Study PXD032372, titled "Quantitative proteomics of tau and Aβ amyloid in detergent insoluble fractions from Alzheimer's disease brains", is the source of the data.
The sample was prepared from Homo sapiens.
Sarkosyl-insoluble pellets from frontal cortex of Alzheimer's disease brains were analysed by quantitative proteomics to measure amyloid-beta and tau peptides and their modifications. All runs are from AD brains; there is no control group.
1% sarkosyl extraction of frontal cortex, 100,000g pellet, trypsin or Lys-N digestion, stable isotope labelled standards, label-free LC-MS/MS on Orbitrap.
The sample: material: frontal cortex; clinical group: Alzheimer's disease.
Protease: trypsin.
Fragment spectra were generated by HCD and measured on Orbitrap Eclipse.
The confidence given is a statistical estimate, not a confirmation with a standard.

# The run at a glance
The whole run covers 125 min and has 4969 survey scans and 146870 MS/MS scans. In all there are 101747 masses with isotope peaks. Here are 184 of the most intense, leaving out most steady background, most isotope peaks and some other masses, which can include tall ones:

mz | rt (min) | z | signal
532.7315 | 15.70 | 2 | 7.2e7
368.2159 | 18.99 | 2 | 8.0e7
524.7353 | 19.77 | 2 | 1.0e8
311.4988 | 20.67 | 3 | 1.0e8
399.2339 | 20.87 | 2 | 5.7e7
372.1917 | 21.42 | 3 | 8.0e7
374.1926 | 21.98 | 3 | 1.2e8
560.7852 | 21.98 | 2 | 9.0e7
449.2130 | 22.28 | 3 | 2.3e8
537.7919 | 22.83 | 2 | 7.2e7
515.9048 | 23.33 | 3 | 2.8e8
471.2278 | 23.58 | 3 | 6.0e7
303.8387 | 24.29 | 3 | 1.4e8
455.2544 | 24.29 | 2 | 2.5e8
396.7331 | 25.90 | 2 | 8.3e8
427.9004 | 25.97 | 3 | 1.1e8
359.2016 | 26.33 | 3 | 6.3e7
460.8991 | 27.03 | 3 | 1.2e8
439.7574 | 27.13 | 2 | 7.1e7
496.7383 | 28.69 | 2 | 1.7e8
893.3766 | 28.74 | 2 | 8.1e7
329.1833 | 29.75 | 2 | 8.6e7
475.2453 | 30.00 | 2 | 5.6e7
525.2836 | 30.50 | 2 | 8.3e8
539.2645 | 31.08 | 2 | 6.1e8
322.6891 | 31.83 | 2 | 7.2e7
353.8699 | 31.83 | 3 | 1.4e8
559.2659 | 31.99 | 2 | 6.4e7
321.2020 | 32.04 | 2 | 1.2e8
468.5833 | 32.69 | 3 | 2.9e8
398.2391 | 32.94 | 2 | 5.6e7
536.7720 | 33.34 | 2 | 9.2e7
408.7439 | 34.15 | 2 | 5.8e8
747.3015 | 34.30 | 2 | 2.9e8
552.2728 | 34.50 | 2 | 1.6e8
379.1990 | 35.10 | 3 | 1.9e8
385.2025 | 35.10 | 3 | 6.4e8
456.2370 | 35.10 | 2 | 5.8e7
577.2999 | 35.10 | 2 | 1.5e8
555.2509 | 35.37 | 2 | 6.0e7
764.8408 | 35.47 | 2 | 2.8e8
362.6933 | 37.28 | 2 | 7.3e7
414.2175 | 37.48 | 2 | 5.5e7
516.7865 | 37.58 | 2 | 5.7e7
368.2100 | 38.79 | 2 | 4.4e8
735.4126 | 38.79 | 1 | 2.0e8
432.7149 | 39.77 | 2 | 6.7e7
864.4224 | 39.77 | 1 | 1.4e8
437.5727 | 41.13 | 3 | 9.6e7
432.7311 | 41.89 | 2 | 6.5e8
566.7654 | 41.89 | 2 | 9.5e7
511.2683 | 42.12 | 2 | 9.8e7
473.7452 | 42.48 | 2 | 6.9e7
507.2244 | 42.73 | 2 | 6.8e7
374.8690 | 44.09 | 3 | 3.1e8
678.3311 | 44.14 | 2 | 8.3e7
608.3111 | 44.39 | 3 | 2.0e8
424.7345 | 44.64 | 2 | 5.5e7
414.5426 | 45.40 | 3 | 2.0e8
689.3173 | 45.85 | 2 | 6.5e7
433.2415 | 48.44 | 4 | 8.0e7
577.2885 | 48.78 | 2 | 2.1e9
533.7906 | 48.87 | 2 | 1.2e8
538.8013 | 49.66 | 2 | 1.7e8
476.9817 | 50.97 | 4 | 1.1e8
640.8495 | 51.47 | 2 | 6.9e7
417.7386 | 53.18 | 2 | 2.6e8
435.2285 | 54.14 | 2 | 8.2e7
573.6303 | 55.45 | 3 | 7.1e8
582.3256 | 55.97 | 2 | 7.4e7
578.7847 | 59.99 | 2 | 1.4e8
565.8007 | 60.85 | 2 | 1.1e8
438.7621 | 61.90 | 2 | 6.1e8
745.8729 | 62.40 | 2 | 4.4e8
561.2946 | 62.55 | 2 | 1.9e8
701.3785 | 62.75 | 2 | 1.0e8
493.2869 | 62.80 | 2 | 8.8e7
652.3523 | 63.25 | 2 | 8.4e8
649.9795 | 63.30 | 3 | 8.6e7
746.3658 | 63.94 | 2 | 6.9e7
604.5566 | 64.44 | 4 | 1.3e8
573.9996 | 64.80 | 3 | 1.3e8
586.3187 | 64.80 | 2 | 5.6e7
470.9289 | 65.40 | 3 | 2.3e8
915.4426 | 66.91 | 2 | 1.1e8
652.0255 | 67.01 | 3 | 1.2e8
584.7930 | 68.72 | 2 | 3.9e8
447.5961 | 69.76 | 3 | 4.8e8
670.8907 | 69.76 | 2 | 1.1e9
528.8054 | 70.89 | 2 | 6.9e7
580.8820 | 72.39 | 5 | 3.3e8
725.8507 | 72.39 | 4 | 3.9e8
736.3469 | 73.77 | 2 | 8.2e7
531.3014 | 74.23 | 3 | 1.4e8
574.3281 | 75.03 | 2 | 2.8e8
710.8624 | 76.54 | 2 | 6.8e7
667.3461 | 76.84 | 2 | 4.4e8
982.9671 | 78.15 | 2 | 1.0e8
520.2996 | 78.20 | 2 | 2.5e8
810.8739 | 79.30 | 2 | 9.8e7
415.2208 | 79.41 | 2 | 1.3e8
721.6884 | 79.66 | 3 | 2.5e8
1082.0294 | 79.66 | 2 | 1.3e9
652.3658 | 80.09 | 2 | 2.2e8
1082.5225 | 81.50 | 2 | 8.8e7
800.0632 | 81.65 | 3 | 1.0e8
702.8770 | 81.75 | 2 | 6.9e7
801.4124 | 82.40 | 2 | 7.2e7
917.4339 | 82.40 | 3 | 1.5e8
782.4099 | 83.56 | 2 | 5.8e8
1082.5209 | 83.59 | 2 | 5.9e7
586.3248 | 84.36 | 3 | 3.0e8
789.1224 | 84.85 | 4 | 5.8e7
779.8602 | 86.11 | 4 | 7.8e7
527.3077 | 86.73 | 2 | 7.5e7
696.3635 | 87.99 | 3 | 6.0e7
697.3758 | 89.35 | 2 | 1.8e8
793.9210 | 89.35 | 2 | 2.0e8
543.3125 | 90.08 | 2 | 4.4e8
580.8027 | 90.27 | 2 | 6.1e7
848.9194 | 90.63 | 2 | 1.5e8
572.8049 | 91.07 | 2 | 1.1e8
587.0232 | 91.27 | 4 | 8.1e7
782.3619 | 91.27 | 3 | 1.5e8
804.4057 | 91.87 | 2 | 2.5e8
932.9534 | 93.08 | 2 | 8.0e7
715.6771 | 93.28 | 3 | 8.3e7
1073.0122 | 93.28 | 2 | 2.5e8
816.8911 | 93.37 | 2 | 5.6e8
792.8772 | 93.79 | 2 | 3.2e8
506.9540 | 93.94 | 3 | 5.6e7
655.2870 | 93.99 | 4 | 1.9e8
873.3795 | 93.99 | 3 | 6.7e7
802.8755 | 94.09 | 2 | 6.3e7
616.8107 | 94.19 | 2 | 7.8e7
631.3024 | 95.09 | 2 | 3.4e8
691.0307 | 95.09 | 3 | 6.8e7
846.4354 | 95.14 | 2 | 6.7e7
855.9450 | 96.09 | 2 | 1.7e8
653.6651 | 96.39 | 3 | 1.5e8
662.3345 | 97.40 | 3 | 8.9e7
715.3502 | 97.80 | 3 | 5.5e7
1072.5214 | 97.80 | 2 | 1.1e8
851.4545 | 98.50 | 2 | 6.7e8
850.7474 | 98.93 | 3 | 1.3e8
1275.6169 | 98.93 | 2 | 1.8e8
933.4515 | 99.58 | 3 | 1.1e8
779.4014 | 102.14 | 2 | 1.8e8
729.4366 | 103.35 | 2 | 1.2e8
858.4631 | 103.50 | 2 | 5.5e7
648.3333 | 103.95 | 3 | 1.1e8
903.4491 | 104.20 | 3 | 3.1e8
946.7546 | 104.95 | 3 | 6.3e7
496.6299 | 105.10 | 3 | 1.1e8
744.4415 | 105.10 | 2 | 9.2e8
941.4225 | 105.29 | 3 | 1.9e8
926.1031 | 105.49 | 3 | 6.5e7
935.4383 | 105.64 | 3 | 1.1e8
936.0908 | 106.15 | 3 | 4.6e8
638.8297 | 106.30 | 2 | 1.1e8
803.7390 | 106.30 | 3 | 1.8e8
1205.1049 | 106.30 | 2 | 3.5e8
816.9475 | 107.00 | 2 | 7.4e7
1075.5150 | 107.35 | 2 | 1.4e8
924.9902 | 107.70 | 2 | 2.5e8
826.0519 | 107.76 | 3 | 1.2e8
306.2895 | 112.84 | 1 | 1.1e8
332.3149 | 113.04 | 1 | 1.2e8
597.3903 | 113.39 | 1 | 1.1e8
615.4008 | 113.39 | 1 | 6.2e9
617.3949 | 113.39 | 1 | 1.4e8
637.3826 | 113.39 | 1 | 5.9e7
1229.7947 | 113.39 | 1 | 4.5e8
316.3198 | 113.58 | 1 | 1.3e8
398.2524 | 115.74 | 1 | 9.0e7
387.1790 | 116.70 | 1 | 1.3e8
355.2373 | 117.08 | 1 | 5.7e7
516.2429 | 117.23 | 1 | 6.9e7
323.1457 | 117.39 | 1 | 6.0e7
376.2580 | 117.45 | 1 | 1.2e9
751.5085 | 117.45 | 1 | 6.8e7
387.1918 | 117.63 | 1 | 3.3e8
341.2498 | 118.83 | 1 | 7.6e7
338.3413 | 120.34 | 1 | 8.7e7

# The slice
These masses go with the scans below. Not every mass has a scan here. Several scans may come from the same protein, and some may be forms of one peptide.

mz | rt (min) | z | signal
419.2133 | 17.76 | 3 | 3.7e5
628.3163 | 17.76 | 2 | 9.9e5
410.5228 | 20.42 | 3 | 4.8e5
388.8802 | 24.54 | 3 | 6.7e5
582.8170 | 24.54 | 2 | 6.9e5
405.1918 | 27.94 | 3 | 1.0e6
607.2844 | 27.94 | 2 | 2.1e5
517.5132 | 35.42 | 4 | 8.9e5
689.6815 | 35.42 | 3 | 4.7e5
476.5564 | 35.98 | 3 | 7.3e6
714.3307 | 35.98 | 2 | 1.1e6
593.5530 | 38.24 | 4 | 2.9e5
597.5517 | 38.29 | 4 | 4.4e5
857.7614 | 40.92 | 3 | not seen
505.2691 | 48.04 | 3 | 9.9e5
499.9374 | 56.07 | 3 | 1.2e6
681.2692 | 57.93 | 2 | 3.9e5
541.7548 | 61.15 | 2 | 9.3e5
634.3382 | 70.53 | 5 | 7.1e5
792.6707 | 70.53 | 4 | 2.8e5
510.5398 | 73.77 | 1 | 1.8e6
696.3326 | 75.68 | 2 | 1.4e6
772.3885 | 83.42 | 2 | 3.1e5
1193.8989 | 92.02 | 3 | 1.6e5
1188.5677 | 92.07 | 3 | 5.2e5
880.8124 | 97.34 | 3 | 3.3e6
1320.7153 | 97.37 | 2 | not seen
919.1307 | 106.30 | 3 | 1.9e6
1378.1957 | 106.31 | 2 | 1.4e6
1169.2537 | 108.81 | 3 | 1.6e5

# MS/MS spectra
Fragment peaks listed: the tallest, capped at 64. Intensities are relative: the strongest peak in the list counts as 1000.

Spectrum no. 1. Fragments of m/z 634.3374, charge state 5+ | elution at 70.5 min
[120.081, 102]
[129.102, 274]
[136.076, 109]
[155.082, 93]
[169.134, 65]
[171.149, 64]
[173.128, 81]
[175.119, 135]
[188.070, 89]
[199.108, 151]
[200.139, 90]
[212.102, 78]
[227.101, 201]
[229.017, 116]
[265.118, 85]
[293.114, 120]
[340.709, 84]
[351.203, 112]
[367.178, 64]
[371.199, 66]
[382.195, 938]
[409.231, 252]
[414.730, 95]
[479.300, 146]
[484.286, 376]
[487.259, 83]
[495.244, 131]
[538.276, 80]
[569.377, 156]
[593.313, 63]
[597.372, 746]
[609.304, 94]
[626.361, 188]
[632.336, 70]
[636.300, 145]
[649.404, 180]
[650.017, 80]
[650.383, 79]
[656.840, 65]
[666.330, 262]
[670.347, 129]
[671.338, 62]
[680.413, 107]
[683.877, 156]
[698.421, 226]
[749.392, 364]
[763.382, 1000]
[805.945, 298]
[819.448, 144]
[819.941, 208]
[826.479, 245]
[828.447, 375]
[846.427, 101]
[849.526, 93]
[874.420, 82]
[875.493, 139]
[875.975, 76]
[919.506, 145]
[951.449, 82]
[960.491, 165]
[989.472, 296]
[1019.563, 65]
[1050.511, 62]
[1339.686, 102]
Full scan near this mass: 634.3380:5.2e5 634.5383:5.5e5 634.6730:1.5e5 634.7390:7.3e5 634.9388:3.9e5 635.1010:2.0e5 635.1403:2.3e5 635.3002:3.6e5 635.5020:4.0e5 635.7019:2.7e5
Annotated peaks: 155.08 (internal PG); 175.12 (y1); 199.11 (internal PE-CO); 227.10 (internal PE); 340.71 (b6-H2O^2+); 351.20 (internal PGPV); 371.20 (b3); 382.20 (y7^2+); 409.23 (y3); 484.29 (b4); 487.26 (b8^2+); 495.24 (y9^2+); 538.28 (y4); 569.38 (a5); 593.31 (y11^2+); 597.37 (b5); 609.30 (y5); 656.84 (b12-H2O^2+); 666.33 (y6); 670.35 (y13^2+); 680.41 (b6-H2O); 698.42 (b6); 763.38 (y7); 819.45 (y16^2+); 826.48 (b7); 874.42 (y8-H2O); 875.98 (y17^2+); 919.51 (y18^2+); 989.47 (y9); 1339.69 (y13)
Leading candidate: RDVLITQM[Oxidation]GTAQSIGLKPGPVPEPGAEPHR
Probability correct: 99%

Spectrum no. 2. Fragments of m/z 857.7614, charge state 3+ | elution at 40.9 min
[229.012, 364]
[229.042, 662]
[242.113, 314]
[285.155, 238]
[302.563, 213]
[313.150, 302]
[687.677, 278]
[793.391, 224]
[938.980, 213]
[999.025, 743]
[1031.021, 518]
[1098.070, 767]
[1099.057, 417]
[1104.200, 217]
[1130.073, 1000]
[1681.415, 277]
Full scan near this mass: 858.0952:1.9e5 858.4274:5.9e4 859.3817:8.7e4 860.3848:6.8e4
Annotated peaks: 242.11 (b3); 285.16 (a4); 313.15 (b4); 938.98 (y17^2+); 999.03 (y19-CH4SO^2+); 1031.02 (y19^2+); 1098.07 (y21-CH4SO^2+); 1130.07 (y21^2+)
Leading candidate: SPGAPTPSPM[Oxidation]VAQGTQTPHRPSTPR
Probability correct: 60%
Next best: something unlisted (40%)

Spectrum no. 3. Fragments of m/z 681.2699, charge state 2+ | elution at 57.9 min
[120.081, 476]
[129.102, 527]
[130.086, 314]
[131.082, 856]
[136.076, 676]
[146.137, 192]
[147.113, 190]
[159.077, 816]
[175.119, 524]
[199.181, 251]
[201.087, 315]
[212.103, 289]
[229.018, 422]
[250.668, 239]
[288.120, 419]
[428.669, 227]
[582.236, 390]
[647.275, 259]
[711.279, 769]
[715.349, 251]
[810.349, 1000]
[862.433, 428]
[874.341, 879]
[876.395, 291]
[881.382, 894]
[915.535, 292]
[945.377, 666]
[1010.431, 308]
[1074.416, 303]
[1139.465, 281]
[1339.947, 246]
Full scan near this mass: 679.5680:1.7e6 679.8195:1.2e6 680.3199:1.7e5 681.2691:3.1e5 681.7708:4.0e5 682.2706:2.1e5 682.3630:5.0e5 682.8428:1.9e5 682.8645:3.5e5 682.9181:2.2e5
Annotated peaks: 131.08 (a2); 136.08 (immonium Y); 159.08 (b2); 175.12 (y1); 201.09 (internal AE); 288.12 (b3); 428.67 (y6-H2O^2+); 582.24 (y4); 711.28 (y5); 810.35 (y6-CH4SO); 874.34 (y6); 881.38 (y7-CH4SO); 945.38 (y7); 1074.42 (y8); 1139.47 (y9-CH4SO)
Leading candidate: SAEEAYEEMM[Oxidation]R
Probability correct: 55%
Next best: SAEEAYEEM[Oxidation]MR (45%)
Same sequence; the site is what is uncertain.

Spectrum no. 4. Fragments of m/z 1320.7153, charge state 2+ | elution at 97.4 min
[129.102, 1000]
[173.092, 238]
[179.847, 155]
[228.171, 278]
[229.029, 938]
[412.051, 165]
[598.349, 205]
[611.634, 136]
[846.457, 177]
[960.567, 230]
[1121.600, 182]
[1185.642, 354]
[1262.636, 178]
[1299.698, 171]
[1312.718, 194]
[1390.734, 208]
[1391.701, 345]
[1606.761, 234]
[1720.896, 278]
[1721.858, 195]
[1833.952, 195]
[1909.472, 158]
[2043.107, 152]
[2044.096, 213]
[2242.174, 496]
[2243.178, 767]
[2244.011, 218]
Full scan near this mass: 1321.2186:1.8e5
Annotated peaks: 173.09 (b2); 598.35 (b6); 846.46 (y8); 1262.64 (y12); 1606.76 (y15); 2043.11 (y19); 2044.10 (y19 isotope)
Leading candidate: TAVKPTPIILTDQGMDLTSLAVEAR
Probability correct: 60%
Next best: something unlisted (40%)

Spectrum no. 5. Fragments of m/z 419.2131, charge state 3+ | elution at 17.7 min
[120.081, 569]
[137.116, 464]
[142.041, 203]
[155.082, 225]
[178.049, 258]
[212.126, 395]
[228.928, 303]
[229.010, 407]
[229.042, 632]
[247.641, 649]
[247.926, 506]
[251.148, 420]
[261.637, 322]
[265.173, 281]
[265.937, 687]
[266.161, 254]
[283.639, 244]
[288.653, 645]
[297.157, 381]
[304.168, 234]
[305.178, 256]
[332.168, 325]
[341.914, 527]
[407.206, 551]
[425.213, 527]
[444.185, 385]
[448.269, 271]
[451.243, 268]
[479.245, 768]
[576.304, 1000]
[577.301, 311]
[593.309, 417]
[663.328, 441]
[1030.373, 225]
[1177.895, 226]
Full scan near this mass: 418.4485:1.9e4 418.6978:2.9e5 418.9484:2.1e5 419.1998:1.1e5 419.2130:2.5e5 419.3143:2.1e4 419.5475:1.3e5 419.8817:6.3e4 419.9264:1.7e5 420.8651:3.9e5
Annotated peaks: 251.15 (b2); 261.64 (b5^2+); 288.65 (y6^2+); 297.16 (b6^2+); 305.18 (y3); 332.17 (y7^2+); 407.21 (b4-H2O); 425.21 (b4); 479.25 (y5); 576.30 (y6); 593.31 (b6); 663.33 (y7)
Leading candidate: LHSSPASPSSASK
Probability correct: 99%

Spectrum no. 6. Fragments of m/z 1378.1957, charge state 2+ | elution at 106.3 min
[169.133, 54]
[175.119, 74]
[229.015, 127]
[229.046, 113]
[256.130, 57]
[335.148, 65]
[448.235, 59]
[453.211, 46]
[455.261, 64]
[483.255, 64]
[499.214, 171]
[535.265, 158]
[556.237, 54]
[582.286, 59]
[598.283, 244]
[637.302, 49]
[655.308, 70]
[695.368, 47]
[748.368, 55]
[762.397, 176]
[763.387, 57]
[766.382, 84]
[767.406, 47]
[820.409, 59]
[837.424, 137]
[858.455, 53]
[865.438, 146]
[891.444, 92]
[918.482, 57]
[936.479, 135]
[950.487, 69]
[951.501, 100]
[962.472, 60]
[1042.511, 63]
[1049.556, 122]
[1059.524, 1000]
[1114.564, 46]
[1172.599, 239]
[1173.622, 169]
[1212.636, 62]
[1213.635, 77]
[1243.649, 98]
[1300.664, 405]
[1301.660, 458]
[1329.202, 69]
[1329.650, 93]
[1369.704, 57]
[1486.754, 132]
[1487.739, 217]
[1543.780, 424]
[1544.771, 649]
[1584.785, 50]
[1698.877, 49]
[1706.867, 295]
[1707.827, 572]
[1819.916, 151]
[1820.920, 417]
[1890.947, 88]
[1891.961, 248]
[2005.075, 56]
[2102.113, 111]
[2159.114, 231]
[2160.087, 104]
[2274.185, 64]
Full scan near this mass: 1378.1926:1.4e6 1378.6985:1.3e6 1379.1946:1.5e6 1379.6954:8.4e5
Annotated peaks: 169.13 (a2); 175.12 (y1); 256.13 (internal PSA); 335.15 (y2); 448.24 (y3); 455.26 (a6); 483.26 (b6); 499.21 (internal PSAGAD); 535.27 (y4); 598.28 (b7); 637.30 (b8-H2O); 655.31 (b8); 762.40 (y6); 763.39 (y14-H2O^2+); 865.44 (b10); 891.44 (y7); 918.48 (b11-H2O); 936.48 (b11); 962.47 (y8); 1042.51 (y9-NH3); 1049.56 (b12); 1059.52 (y9); 1172.60 (y10); 1212.64 (b13); 1213.64 (b13 isotope); 1243.65 (y11); 1300.66 (y12); 1301.66 (y12 isotope); 1369.70 (parent-NH3^2+); 1486.75 (y13); 1543.78 (y14); 1544.77 (y14 isotope); 1819.92 (y16); 1890.95 (y17)
Leading candidate: VPSAGADGPLALYGWGALPAENISLC[Carbamidomethyl]R
Probability correct: 99%

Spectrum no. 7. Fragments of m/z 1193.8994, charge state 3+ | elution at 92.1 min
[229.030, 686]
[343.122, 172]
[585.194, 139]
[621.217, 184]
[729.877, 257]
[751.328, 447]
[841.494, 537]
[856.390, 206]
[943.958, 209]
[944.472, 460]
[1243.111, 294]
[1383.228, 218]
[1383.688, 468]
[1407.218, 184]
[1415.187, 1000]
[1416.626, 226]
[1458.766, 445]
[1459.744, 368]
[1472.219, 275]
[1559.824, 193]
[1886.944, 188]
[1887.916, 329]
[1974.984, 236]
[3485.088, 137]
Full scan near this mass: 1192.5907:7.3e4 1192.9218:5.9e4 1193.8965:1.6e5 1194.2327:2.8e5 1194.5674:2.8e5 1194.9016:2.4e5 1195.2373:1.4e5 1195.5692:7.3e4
Annotated peaks: 343.12 (b4-H2O); 621.22 (b6-NH3); 729.88 (y15^2+); 751.33 (b7); 841.49 (y8); 943.96 (y19^2+); 1415.19 (y27^2+); 1458.77 (y15); 1559.82 (y16); 1886.94 (y19)
Leading candidate: SGSEYNLPTFM[Oxidation]SLYSPTETPSGSSTTPSSGRPLK
Probability correct: 60%
Next best: something unlisted (40%)

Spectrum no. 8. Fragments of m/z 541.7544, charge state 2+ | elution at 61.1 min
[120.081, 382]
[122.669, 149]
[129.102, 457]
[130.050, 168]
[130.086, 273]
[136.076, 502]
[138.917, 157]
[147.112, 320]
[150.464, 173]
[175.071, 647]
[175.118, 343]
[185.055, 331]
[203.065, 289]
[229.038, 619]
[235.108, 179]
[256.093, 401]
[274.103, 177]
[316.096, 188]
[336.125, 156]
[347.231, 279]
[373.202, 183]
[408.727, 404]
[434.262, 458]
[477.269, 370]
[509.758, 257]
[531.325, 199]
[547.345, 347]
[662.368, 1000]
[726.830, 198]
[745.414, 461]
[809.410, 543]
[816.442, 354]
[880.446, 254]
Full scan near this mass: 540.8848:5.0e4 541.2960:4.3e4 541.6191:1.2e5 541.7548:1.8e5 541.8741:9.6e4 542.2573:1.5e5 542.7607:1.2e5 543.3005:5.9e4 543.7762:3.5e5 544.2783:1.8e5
Annotated peaks: 129.10 (y1-H2O); 130.09 (y1-NH3); 147.11 (y1); 175.07 (a2); 185.06 (b2-H2O); 203.07 (b2); 256.09 (b3-H2O); 274.10 (b3); 347.23 (y3); 434.26 (y4); 509.76 (parent-CH4SO^2+); 547.35 (y5); 662.37 (y6); 745.41 (y7-CH4SO); 809.41 (y7); 816.44 (y8-CH4SO); 880.45 (y8)
Leading candidate: DSAM[Oxidation]DLSSLK
Probability correct: 99%

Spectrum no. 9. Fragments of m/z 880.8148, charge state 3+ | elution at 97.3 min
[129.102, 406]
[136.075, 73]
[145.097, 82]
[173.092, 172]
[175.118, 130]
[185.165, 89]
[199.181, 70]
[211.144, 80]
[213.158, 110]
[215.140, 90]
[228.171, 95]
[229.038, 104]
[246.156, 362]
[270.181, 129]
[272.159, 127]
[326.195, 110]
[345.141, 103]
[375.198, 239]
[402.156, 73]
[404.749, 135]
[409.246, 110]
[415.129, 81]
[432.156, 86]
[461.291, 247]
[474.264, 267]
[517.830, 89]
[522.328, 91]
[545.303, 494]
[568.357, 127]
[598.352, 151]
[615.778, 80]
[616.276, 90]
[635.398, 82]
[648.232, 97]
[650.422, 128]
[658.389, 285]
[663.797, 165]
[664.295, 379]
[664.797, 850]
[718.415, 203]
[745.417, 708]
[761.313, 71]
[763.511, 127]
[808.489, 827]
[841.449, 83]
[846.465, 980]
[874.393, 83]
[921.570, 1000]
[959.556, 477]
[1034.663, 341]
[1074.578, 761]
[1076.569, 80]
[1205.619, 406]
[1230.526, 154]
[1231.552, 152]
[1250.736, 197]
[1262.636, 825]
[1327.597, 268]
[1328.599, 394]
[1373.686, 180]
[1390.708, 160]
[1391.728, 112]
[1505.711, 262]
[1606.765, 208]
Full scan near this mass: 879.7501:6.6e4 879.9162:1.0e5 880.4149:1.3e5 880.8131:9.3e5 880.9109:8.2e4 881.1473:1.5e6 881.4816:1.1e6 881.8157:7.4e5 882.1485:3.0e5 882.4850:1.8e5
Annotated peaks: 145.10 (a2); 173.09 (b2); 175.12 (y1); 211.14 (internal PI); 215.14 (internal LT); 228.17 (internal VK); 246.16 (y2); 272.16 (b3); 345.14 (internal TDQ); 375.20 (y3); 404.75 (b8^2+); 409.25 (internal PTPI); 432.16 (internal DQGM); 461.29 (b9^2+); 474.26 (y4); 517.83 (b10^2+); 522.33 (internal PTPII); 545.30 (y5); 568.36 (b11^2+); 598.35 (b6); 658.39 (y6); 718.42 (b14^2+); 745.42 (y7); 808.49 (b8); 841.45 (b16^2+); 846.47 (y8); 921.57 (b9); 959.56 (y9); 1034.66 (b10); 1074.58 (y10); 1205.62 (y11); 1250.74 (b12); 1262.64 (y12); 1373.69 (y13-NH3); 1390.71 (y13); 1505.71 (y14); 1606.77 (y15)
Leading candidate: TAVKPTPIILTDQGMDLTSLAVEAR
Probability correct: 99%

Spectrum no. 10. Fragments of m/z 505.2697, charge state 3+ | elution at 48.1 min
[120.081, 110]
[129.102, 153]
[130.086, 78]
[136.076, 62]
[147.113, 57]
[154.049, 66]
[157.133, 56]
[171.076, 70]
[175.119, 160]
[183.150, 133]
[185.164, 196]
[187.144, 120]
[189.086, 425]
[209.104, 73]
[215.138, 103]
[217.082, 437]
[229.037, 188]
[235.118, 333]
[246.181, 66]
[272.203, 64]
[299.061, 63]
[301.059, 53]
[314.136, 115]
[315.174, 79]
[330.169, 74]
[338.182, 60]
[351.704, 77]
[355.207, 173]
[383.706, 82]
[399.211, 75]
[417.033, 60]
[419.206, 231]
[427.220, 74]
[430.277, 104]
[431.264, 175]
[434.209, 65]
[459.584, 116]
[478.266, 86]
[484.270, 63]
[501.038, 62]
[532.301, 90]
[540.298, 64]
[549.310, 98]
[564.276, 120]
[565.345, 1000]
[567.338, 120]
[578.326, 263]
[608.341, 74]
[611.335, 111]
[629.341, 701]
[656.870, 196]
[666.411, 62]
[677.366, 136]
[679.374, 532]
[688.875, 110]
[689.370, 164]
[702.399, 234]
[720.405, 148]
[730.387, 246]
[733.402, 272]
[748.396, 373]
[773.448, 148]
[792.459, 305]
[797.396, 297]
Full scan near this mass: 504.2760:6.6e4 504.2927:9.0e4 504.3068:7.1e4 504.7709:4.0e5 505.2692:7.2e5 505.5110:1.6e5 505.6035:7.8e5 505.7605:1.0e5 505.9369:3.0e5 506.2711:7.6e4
Annotated peaks: 175.12 (y1); 235.12 (b2); 314.14 (internal PTD); 315.17 (y5^2+); 351.70 (y6-CH4SO^2+); 355.21 (y3-CH4SO); 383.71 (y6^2+); 419.21 (y3); 427.22 (internal PTDL); 459.58 (y12^3+); 532.30 (y4); 540.30 (internal PTDLL); 564.28 (b5); 565.35 (y5-CH4SO); 611.34 (internal PTDLLA); 629.34 (y5); 656.87 (y12-CH4SO^2+); 677.37 (b6); 688.88 (y12^2+); 702.40 (y6-CH4SO); 720.41 (a7); 730.39 (b7-H2O); 748.40 (b7)
Leading candidate: HPTDLLAHPLPM[Oxidation]R
Probability correct: 99%

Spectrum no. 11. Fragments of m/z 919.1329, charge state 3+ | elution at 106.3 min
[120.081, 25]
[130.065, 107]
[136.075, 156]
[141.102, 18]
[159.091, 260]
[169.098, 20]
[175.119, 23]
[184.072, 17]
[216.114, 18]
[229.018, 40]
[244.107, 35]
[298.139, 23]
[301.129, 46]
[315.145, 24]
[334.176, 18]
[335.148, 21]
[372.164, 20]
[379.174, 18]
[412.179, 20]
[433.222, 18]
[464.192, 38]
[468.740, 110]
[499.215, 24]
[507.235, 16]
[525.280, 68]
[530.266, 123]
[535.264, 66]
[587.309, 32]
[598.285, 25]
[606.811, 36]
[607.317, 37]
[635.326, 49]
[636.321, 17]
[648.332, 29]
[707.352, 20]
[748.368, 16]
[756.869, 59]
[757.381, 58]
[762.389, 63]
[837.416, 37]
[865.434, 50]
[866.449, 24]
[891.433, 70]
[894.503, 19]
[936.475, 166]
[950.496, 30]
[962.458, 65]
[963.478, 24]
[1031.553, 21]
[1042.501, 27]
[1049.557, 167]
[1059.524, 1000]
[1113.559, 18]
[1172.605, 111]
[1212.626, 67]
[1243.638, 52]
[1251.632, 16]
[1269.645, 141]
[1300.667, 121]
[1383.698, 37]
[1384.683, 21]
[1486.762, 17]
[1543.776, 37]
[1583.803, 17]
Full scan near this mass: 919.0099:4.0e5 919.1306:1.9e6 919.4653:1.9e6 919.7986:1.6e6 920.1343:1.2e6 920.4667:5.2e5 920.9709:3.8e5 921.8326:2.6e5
Same neutral mass as scan 6, at another charge and at about the same time. Shared peaks include scan 6's y7, y8, y9, y10, y11, y12, y13 and y14.
Annotated peaks: 136.08 (immonium Y); 141.10 (internal PA-CO); 159.09 (immonium W); 169.10 (internal PA); 175.12 (y1); 216.11 (internal GW-CO); 244.11 (internal GW); 298.14 (internal PAE); 301.13 (internal GWG); 315.15 (internal WGA); 334.18 (internal LYG); 335.15 (y2); 372.16 (internal GWGA); 412.18 (internal PAEN); 464.19 (internal YGWG); 499.22 (internal PSAGAD); 530.27 (y9^2+); 535.26 (y4); 598.29 (b7); 762.39 (y6); 865.43 (b10); 891.43 (y7); 936.48 (b11); 962.46 (y8); 1031.55 (b12-H2O); 1042.50 (y9-NH3); 1049.56 (b12); 1059.52 (y9); 1172.61 (y10); 1212.63 (b13); 1243.64 (y11); 1251.63 (b14-H2O); 1269.65 (b14); 1300.67 (y12); 1486.76 (y13); 1543.78 (y14); 1583.80 (b17)
Leading candidate: VPSAGADGPLALYGWGALPAENISLC[Carbamidomethyl]R
Probability correct: 95%
Next best: PVSAGADGPLALYGWGALPAENISLC[Carbamidomethyl]R (5%)
The order of two neighbouring residues is in doubt.

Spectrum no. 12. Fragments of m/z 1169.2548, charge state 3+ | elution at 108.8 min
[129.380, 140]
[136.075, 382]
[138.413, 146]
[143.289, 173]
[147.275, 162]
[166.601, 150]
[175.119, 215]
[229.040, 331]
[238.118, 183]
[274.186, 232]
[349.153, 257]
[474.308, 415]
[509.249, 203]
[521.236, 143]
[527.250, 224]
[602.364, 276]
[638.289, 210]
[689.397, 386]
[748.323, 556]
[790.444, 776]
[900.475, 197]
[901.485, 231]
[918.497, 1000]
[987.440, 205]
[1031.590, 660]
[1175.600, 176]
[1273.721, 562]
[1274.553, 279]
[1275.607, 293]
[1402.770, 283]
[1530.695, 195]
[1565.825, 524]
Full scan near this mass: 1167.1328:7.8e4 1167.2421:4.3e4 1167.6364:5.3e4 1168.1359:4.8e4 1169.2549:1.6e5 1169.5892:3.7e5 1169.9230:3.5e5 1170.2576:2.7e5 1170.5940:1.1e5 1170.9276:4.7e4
Annotated peaks: 136.08 (immonium Y); 175.12 (y1); 274.19 (y2); 349.15 (internal YGQ); 474.31 (y4); 527.25 (internal PAAEGT); 602.36 (y5); 689.40 (y6); 748.32 (b7); 790.44 (y7); 900.48 (y8-H2O); 901.49 (y8-NH3); 918.50 (y8); 987.44 (b10); 1031.59 (y9); 1273.72 (y11); 1274.55 (b13); 1402.77 (y12); 1565.83 (y13)
Leading candidate: EYGQAAQPAAEGTPASLGAAVYEEILQTSQSIVR
Probability correct: 90%

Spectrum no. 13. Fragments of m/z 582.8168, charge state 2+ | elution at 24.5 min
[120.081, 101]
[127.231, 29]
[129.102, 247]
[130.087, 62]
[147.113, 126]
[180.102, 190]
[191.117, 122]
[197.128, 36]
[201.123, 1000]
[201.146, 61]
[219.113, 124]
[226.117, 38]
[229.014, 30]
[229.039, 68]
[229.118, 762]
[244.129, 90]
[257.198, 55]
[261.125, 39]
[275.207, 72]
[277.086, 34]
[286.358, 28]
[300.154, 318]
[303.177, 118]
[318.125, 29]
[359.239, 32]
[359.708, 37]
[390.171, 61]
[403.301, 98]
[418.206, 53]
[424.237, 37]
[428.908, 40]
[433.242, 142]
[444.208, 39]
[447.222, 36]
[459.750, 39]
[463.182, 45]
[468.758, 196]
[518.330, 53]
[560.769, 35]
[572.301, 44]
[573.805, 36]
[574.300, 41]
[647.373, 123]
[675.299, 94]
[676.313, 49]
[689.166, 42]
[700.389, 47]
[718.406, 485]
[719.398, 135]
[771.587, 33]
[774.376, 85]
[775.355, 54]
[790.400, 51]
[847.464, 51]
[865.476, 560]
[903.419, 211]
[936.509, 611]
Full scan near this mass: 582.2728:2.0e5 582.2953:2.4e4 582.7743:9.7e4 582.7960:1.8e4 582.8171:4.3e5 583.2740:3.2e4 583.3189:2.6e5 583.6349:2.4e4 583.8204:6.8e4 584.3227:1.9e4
Annotated peaks: 120.08 (immonium F); 129.10 (y1-H2O); 130.09 (y1-NH3); 147.11 (y1); 191.12 (internal AF-CO); 201.12 (a2); 219.11 (internal AF); 229.12 (b2); 244.13 (internal DK); 257.20 (y2-H2O); 275.21 (y2); 300.15 (b3); 359.71 (y6^2+); 403.30 (y3); 424.24 (y7-H2O^2+); 433.24 (y7^2+); 444.21 (internal AEDK); 447.22 (b4); 459.75 (y8-H2O^2+); 463.18 (internal FAED); 468.76 (y8^2+); 518.33 (y4); 573.81 (parent-H2O^2+); 574.30 (parent-NH3^2+); 647.37 (y5); 700.39 (y6-H2O); 718.41 (y6); 847.46 (y7-H2O); 865.48 (y7); 936.51 (y8)
Leading candidate: DLAFAEDKKK
Probability correct: 99%
Further peaks fit a co-eluting peptide: LM[Oxidation]EVEQDQR (2+, m/z 582.27): 261.13 (b2); 303.18 (y2); 390.17 (b3); 418.21 (y3); 774.38 (y6); 903.42 (y7)

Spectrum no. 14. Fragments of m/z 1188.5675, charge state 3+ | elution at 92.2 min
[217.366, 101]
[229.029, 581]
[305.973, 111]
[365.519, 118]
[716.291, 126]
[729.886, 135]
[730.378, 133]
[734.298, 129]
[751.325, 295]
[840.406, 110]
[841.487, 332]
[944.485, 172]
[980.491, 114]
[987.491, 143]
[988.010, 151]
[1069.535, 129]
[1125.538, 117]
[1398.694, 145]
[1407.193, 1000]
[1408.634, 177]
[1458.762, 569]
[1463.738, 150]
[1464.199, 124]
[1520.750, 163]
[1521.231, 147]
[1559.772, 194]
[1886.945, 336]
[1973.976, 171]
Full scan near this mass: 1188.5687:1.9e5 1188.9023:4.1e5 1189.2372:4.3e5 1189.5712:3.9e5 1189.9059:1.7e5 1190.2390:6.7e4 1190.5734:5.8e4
Annotated peaks: 729.89 (y15^2+); 734.30 (b7-NH3); 751.33 (b7); 841.49 (y8); 987.49 (y20^2+); 1407.19 (y27^2+); 1458.76 (y15); 1463.74 (y28^2+); 1520.75 (y29^2+); 1886.95 (y19); 1973.98 (y20)
Leading candidate: SGSEYNLPTFMSLYSPTETPSGSSTTPSSGRPLK
Probability correct: 60%
Next best: something unlisted (40%)

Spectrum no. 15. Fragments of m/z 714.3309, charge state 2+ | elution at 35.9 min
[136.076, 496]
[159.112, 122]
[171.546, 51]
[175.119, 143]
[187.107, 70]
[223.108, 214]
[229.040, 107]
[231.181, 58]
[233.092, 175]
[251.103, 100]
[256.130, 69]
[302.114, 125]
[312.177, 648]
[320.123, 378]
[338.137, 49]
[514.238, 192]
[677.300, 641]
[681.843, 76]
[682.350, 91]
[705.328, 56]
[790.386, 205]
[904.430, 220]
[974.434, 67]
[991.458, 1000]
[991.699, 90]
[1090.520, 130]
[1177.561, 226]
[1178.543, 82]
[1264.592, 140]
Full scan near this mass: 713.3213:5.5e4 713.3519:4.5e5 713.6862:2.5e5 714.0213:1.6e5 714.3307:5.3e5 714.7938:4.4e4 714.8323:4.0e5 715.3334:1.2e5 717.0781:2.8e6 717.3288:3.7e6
Annotated peaks: 136.08 (immonium Y); 159.11 (internal SV-CO); 175.12 (y1); 187.11 (internal SV); 223.11 (a2); 233.09 (b2-H2O); 251.10 (b2); 312.18 (y2); 320.12 (b3-H2O); 338.14 (b3); 514.24 (y4); 677.30 (y5); 705.33 (parent-H2O^2+); 790.39 (y6); 904.43 (y7); 974.43 (y8-NH3); 991.46 (y8); 1090.52 (y9); 1177.56 (y10); 1264.59 (y11)
Leading candidate: YSSVSNIYSDHR
Probability correct: 99%

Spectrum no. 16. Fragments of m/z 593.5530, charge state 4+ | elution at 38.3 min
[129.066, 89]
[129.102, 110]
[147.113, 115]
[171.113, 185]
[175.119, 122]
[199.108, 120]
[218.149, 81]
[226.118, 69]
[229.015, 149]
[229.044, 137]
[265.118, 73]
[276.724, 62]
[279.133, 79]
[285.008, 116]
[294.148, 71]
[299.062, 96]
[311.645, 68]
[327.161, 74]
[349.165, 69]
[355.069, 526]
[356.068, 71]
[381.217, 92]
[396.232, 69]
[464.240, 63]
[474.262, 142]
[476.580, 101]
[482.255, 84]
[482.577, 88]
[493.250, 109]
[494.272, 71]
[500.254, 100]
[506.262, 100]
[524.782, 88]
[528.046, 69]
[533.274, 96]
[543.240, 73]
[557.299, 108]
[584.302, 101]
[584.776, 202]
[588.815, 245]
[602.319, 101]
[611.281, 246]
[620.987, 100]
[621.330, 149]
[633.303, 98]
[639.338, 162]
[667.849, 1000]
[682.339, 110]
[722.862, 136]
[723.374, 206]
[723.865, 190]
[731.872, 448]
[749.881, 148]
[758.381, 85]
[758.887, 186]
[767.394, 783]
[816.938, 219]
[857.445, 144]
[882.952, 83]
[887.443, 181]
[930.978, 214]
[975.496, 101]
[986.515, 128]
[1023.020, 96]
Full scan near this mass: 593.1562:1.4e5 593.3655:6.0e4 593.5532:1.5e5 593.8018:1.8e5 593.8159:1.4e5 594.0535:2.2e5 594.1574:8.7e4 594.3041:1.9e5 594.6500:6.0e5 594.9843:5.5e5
Annotated peaks: 129.07 (b2); 171.11 (internal VA); 175.12 (y1); 199.11 (internal PT); 226.12 (b3); 327.16 (b4); 474.26 (y8^2+); 524.78 (y9^2+); 557.30 (y5); 588.82 (y10^2+); 611.28 (internal PTPSPM); 620.99 (y17^3+); 639.34 (y11^2+); 667.85 (y12^2+); 682.34 (y19^3+); 722.86 (y13-H2O^2+); 723.37 (y13-NH3^2+); 731.87 (y13^2+); 758.38 (y14-H2O^2+); 758.89 (y14-NH3^2+); 767.39 (y14^2+); 816.94 (y15^2+); 930.98 (y17^2+); 1023.02 (y19^2+)
Leading candidate: GAPTPSPMVAQGTQTPHRPSTPR
Probability correct: 99%

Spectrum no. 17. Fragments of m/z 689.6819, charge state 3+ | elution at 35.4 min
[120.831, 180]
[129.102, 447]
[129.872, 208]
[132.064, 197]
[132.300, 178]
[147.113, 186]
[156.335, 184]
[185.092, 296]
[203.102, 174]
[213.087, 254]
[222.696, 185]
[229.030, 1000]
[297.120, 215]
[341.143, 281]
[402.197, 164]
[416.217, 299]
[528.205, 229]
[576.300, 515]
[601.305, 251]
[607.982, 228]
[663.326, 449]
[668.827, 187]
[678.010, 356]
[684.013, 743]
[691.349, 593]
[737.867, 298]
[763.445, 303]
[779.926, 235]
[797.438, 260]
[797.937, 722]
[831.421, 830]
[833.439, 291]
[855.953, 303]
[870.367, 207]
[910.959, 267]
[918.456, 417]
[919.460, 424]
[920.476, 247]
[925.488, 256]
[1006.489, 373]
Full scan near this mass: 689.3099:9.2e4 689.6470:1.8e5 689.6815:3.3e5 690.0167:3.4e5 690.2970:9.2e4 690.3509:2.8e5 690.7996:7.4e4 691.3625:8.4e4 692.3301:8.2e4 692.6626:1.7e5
Annotated peaks: 129.10 (y1-H2O); 147.11 (y1); 203.10 (a2); 213.09 (b2-H2O); 341.14 (b3-H2O); 416.22 (y9^2+); 576.30 (y6); 663.33 (y7); 684.01 (parent-NH3^3+); 737.87 (b14-NH3^2+); 797.44 (y16^2+); 831.42 (y9); 918.46 (y10); 919.46 (y10 isotope); 925.49 (b8)
Leading candidate: ETQDPLKLHSSPASPSSASK
Probability correct: 90%

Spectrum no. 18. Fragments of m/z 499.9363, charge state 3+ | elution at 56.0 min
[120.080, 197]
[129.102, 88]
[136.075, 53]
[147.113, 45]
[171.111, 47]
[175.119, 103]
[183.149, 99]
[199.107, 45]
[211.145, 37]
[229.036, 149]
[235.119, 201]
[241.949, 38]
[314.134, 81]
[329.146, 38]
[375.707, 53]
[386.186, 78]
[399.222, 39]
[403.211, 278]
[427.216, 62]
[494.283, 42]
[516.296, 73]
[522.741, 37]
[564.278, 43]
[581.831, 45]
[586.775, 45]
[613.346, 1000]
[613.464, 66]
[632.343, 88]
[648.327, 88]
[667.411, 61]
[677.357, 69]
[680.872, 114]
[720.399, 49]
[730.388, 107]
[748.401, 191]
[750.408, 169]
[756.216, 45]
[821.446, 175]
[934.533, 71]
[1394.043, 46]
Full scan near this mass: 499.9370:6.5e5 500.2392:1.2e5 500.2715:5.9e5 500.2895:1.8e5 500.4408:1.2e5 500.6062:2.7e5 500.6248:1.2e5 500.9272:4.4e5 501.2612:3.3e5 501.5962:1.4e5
Relative to scan 10, this peptide measures about 16.00 Da lighter. Recurring here: scan 10's b2, b5, b6, b7 and y1. Shifted by that mass, divided by the ion's charge: that scan's y3 to 403.21, y4 to 516.30, y5 to 613.35, y6^2+ to 375.71, y12^2+ to 680.87.
Annotated peaks: 171.11 (internal PT-CO); 175.12 (y1); 183.15 (internal PL-CO); 199.11 (internal PT); 211.15 (internal PL); 235.12 (b2); 314.13 (internal PTD); 375.71 (y6^2+); 386.19 (y3-NH3); 403.21 (y3); 427.22 (internal PTDL); 516.30 (y4); 564.28 (b5); 613.35 (y5); 632.34 (y11^2+); 677.36 (b6); 680.87 (y12^2+); 720.40 (a7); 730.39 (b7-H2O); 748.40 (b7); 750.41 (y6); 821.45 (y7); 934.53 (y8)
Leading candidate: HPTDLLAHPLPMR
Probability correct: 99%

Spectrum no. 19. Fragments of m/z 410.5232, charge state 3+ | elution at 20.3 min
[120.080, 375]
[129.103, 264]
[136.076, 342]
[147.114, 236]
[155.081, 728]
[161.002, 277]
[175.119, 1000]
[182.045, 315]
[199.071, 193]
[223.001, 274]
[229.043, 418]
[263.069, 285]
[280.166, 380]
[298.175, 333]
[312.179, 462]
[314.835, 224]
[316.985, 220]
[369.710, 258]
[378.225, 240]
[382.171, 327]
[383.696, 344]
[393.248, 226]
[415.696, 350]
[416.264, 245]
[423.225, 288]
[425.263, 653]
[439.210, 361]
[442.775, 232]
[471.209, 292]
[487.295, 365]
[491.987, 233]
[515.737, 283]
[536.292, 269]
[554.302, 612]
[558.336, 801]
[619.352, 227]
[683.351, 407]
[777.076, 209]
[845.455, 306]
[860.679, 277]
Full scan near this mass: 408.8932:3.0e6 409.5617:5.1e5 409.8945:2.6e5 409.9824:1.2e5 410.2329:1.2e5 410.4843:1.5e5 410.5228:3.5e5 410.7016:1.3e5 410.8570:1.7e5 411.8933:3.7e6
Annotated peaks: 175.12 (y1); 312.18 (y2); 382.17 (b4-H2O); 383.70 (y6-CH4SO^2+); 415.70 (y6^2+); 425.26 (y3); 471.21 (y7-H2O^2+); 515.74 (y8^2+); 536.29 (y4-H2O); 554.30 (y4); 683.35 (y5)
Leading candidate: QAAEM[Oxidation]EELHR
Probability correct: 99%

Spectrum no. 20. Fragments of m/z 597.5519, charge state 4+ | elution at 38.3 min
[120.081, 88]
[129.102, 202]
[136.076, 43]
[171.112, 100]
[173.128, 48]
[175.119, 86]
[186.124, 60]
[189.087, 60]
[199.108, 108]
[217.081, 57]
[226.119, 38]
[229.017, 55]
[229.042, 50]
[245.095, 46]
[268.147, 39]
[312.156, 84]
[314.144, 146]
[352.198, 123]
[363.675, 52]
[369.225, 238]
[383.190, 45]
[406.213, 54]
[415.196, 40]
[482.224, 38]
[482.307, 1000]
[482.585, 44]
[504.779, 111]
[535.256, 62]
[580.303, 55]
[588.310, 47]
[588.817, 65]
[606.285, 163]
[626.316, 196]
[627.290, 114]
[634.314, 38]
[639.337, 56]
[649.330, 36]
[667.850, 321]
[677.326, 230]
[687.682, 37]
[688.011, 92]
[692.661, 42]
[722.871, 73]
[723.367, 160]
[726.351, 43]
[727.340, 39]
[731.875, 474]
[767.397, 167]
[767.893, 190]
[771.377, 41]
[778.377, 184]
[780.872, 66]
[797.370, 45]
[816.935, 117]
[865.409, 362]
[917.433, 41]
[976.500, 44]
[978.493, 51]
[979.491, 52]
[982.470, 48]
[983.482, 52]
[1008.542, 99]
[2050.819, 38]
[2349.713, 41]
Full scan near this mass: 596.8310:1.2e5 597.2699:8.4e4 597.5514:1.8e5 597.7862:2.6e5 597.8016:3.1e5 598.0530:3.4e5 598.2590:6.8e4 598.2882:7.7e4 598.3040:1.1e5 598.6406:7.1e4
Compared with scan 16, this peptide measures about 16.00 Da heavier. The peaks in common include scan 16's b3, y1, y10^2+, y11^2+, y12^2+, y13^2+, y14^2+ and y15^2+. Moved by the same mass, divided by the ion's charge: scan 16's y17^3+ to 626.32, y19^3+ to 687.68.
Annotated peaks: 175.12 (y1); 226.12 (b3); 383.19 (internal PTPS); 406.21 (b5-H2O); 415.20 (internal QGTQ); 580.30 (y10-NH3^2+); 588.82 (y10^2+); 626.32 (y17^3+); 639.34 (y11^2+); 667.85 (y12^2+); 687.68 (y19^3+); 722.87 (y13-H2O^2+); 723.37 (y13-NH3^2+); 731.88 (y13^2+); 767.40 (y14^2+); 767.89 (y14^2+ isotope); 816.94 (y15^2+)
Leading candidate: GAPTPSPM[Oxidation]VAQGTQTPHRPSTPR
Probability correct: 75%
Next best: GAPTPSP[Oxidation]MVAQGTQTPHRPSTPR (10%); GAPTP[Oxidation]SPMVAQGTQTPHRPSTPR (5%)
Same sequence; the site is what is uncertain.

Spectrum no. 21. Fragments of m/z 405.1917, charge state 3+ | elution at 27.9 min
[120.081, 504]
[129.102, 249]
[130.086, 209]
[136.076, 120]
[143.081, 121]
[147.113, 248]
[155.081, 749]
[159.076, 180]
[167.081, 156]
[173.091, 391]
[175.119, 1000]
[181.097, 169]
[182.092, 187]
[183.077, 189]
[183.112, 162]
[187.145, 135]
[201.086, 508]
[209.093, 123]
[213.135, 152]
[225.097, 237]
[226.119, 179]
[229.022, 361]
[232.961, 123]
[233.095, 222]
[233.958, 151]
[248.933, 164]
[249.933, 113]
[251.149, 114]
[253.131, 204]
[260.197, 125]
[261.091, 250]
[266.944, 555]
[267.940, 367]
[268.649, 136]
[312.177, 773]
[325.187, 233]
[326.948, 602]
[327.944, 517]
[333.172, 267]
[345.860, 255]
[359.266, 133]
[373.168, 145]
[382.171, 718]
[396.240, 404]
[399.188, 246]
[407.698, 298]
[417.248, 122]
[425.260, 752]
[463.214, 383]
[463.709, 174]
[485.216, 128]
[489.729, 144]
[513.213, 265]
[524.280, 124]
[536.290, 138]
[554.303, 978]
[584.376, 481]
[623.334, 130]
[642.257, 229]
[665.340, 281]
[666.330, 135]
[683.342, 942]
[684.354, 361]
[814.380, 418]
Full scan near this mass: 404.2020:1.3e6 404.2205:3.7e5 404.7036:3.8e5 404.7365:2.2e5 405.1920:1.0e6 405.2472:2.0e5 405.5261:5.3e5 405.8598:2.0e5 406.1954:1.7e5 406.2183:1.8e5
Against scan 19, the neutral mass is about 15.99 Da lighter. Shared peaks include that scan's y1, y2, y3, y4 and y5. Moved by the same mass, divided by the ion's charge: scan 19's y6^2+ to 407.70.
Annotated peaks: 143.08 (internal AA); 173.09 (internal AE-CO); 175.12 (y1); 182.09 (b2-H2O); 183.08 (b2-NH3); 201.09 (internal AE); 213.14 (y3^2+); 233.10 (internal EM-CO); 251.15 (internal LH); 253.13 (b3-H2O); 261.09 (internal EM); 268.65 (y4-H2O^2+); 312.18 (y2); 333.17 (y5-H2O^2+); 382.17 (b4-H2O); 399.19 (parent-H2O^3+); 407.70 (y6^2+); 425.26 (y3); 463.21 (y7-H2O^2+); 463.71 (y7-NH3^2+); 513.21 (b5-H2O); 536.29 (y4-H2O); 554.30 (y4); 642.26 (b6-H2O); 665.34 (y5-H2O); 666.33 (y5-NH3); 683.34 (y5); 814.38 (y6)
Leading candidate: QAAEMEELHR
Probability correct: 99%

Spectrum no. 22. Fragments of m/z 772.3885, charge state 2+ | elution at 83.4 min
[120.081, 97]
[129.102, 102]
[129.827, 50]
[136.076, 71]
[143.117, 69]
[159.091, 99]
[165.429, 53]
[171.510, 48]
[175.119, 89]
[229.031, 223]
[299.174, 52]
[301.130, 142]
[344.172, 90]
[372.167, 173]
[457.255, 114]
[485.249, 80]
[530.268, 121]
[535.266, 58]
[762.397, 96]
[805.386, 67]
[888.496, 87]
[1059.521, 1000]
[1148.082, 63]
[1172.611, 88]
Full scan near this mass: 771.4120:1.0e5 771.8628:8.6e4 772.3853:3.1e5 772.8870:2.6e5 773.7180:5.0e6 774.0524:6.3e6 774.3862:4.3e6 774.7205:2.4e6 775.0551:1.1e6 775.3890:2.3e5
Against scan 6, this peptide measures about 1211.61 Da lighter. Recurring here: scan 6's y1, y4, y6, y9 and y10.
Annotated peaks: 159.09 (immonium W); 175.12 (y1); 301.13 (b3); 344.17 (a4); 372.17 (b4); 457.26 (a5); 485.25 (b5); 530.27 (y9^2+); 535.27 (y4); 762.40 (y6); 1059.52 (y9); 1172.61 (y10)
Leading candidate: GWGALPAENISLC[Carbamidomethyl]R
Probability correct: 90%

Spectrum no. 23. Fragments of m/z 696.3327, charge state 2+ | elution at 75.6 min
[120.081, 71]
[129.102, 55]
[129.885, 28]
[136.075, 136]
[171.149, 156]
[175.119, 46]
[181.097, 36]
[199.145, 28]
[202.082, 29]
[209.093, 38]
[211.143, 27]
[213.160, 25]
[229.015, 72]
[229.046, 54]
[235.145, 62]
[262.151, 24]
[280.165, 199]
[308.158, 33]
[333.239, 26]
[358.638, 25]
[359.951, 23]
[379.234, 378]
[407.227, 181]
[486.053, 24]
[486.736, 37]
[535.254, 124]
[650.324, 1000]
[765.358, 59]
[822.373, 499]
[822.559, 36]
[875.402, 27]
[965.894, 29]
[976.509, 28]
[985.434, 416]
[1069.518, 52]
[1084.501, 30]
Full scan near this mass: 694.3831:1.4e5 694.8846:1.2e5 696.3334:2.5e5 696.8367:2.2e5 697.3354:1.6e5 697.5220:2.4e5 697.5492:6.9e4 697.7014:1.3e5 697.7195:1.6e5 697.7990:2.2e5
Annotated peaks: 136.08 (immonium Y); 171.15 (internal VV-CO); 175.12 (y1); 181.10 (a2); 199.15 (internal VV); 209.09 (b2); 262.15 (y2); 280.17 (a3); 308.16 (b3); 379.23 (a4); 407.23 (b4); 535.25 (y4-H2O); 650.32 (y5); 765.36 (y6); 822.37 (y7); 985.43 (y8); 1084.50 (y9)
Leading candidate: [Gln->pyro-Glu]-QPVVYGDPYQSR
Probability correct: 99%

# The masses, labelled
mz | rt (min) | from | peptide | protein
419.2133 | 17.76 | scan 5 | LHSSPASPSSASK | BSN
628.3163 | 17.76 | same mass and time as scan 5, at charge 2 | LHSSPASPSSASK | BSN
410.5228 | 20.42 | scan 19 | QAAEM[Oxidation]EELHR | BSN (or a close relative)
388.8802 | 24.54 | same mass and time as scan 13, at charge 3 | DLAFAEDKKK | BSN
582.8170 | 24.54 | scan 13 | DLAFAEDKKK | BSN
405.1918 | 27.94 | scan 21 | QAAEMEELHR | BSN (or a close relative)
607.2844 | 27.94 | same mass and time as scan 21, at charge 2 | QAAEMEELHR | BSN (or a close relative)
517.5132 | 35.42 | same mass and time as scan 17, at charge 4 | ETQDPLKLHSSPASPSSASK | BSN
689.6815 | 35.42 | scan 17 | ETQDPLKLHSSPASPSSASK | BSN
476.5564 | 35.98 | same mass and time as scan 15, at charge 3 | YSSVSNIYSDHR | BSN
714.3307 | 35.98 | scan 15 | YSSVSNIYSDHR | BSN
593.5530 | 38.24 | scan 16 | GAPTPSPMVAQGTQTPHRPSTPR | BSN
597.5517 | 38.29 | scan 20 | GAPTPSPM[Oxidation]VAQGTQTPHRPSTPR (site uncertain) | BSN
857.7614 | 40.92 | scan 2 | SPGAPTPSPM[Oxidation]VAQGTQTPHRPSTPR (uncertain) | BSN, if the peptide is right
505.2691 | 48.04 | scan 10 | HPTDLLAHPLPM[Oxidation]R | BSN
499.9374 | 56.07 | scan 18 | HPTDLLAHPLPMR | BSN
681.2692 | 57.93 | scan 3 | SAEEAYEEMM[Oxidation]R (site uncertain) | BSN
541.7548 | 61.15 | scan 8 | DSAM[Oxidation]DLSSLK | BSN
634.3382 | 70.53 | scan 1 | RDVLITQM[Oxidation]GTAQSIGLKPGPVPEPGAEPHR | BSN
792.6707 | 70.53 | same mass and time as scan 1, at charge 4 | RDVLITQM[Oxidation]GTAQSIGLKPGPVPEPGAEPHR | BSN
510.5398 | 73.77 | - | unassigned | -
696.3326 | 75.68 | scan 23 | [Gln->pyro-Glu]-QPVVYGDPYQSR | BSN
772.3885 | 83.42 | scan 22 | GWGALPAENISLC[Carbamidomethyl]R | BSN
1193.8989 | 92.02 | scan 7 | SGSEYNLPTFM[Oxidation]SLYSPTETPSGSSTTPSSGRPLK (uncertain) | BSN, if the peptide is right
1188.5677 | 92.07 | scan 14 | SGSEYNLPTFMSLYSPTETPSGSSTTPSSGRPLK (uncertain) | BSN, if the peptide is right
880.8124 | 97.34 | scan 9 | TAVKPTPIILTDQGMDLTSLAVEAR | BSN
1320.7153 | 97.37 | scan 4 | TAVKPTPIILTDQGMDLTSLAVEAR (uncertain) | BSN, if the peptide is right
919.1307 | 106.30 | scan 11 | VPSAGADGPLALYGWGALPAENISLC[Carbamidomethyl]R | BSN
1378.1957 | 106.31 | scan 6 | VPSAGADGPLALYGWGALPAENISLC[Carbamidomethyl]R | BSN
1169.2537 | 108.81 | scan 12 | EYGQAAQPAAEGTPASLGAAVYEEILQTSQSIVR | BSN

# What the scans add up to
- Scans 1, 3, 5, 6, 8, 9, 10, 11, 12, 13, 15, 16, 17, 18, 19, 20, 21, 22 and 23: 15 peptides of Protein bassoon (BSN, Q9UPA5). These scans cover residues 1111-1120, 1183-1193, 1236-1269, 1277-1286, 1349-1368, 1522-1544, 1618-1644, 1670-1694, 1747-1758, 1814-1843, 2011-2020, 2047-2059 and 2061-2072 of its 3926 residues. 1 of the peptides could also come from a close relative. Scans 2, 4, 7 and 14 may belong here too.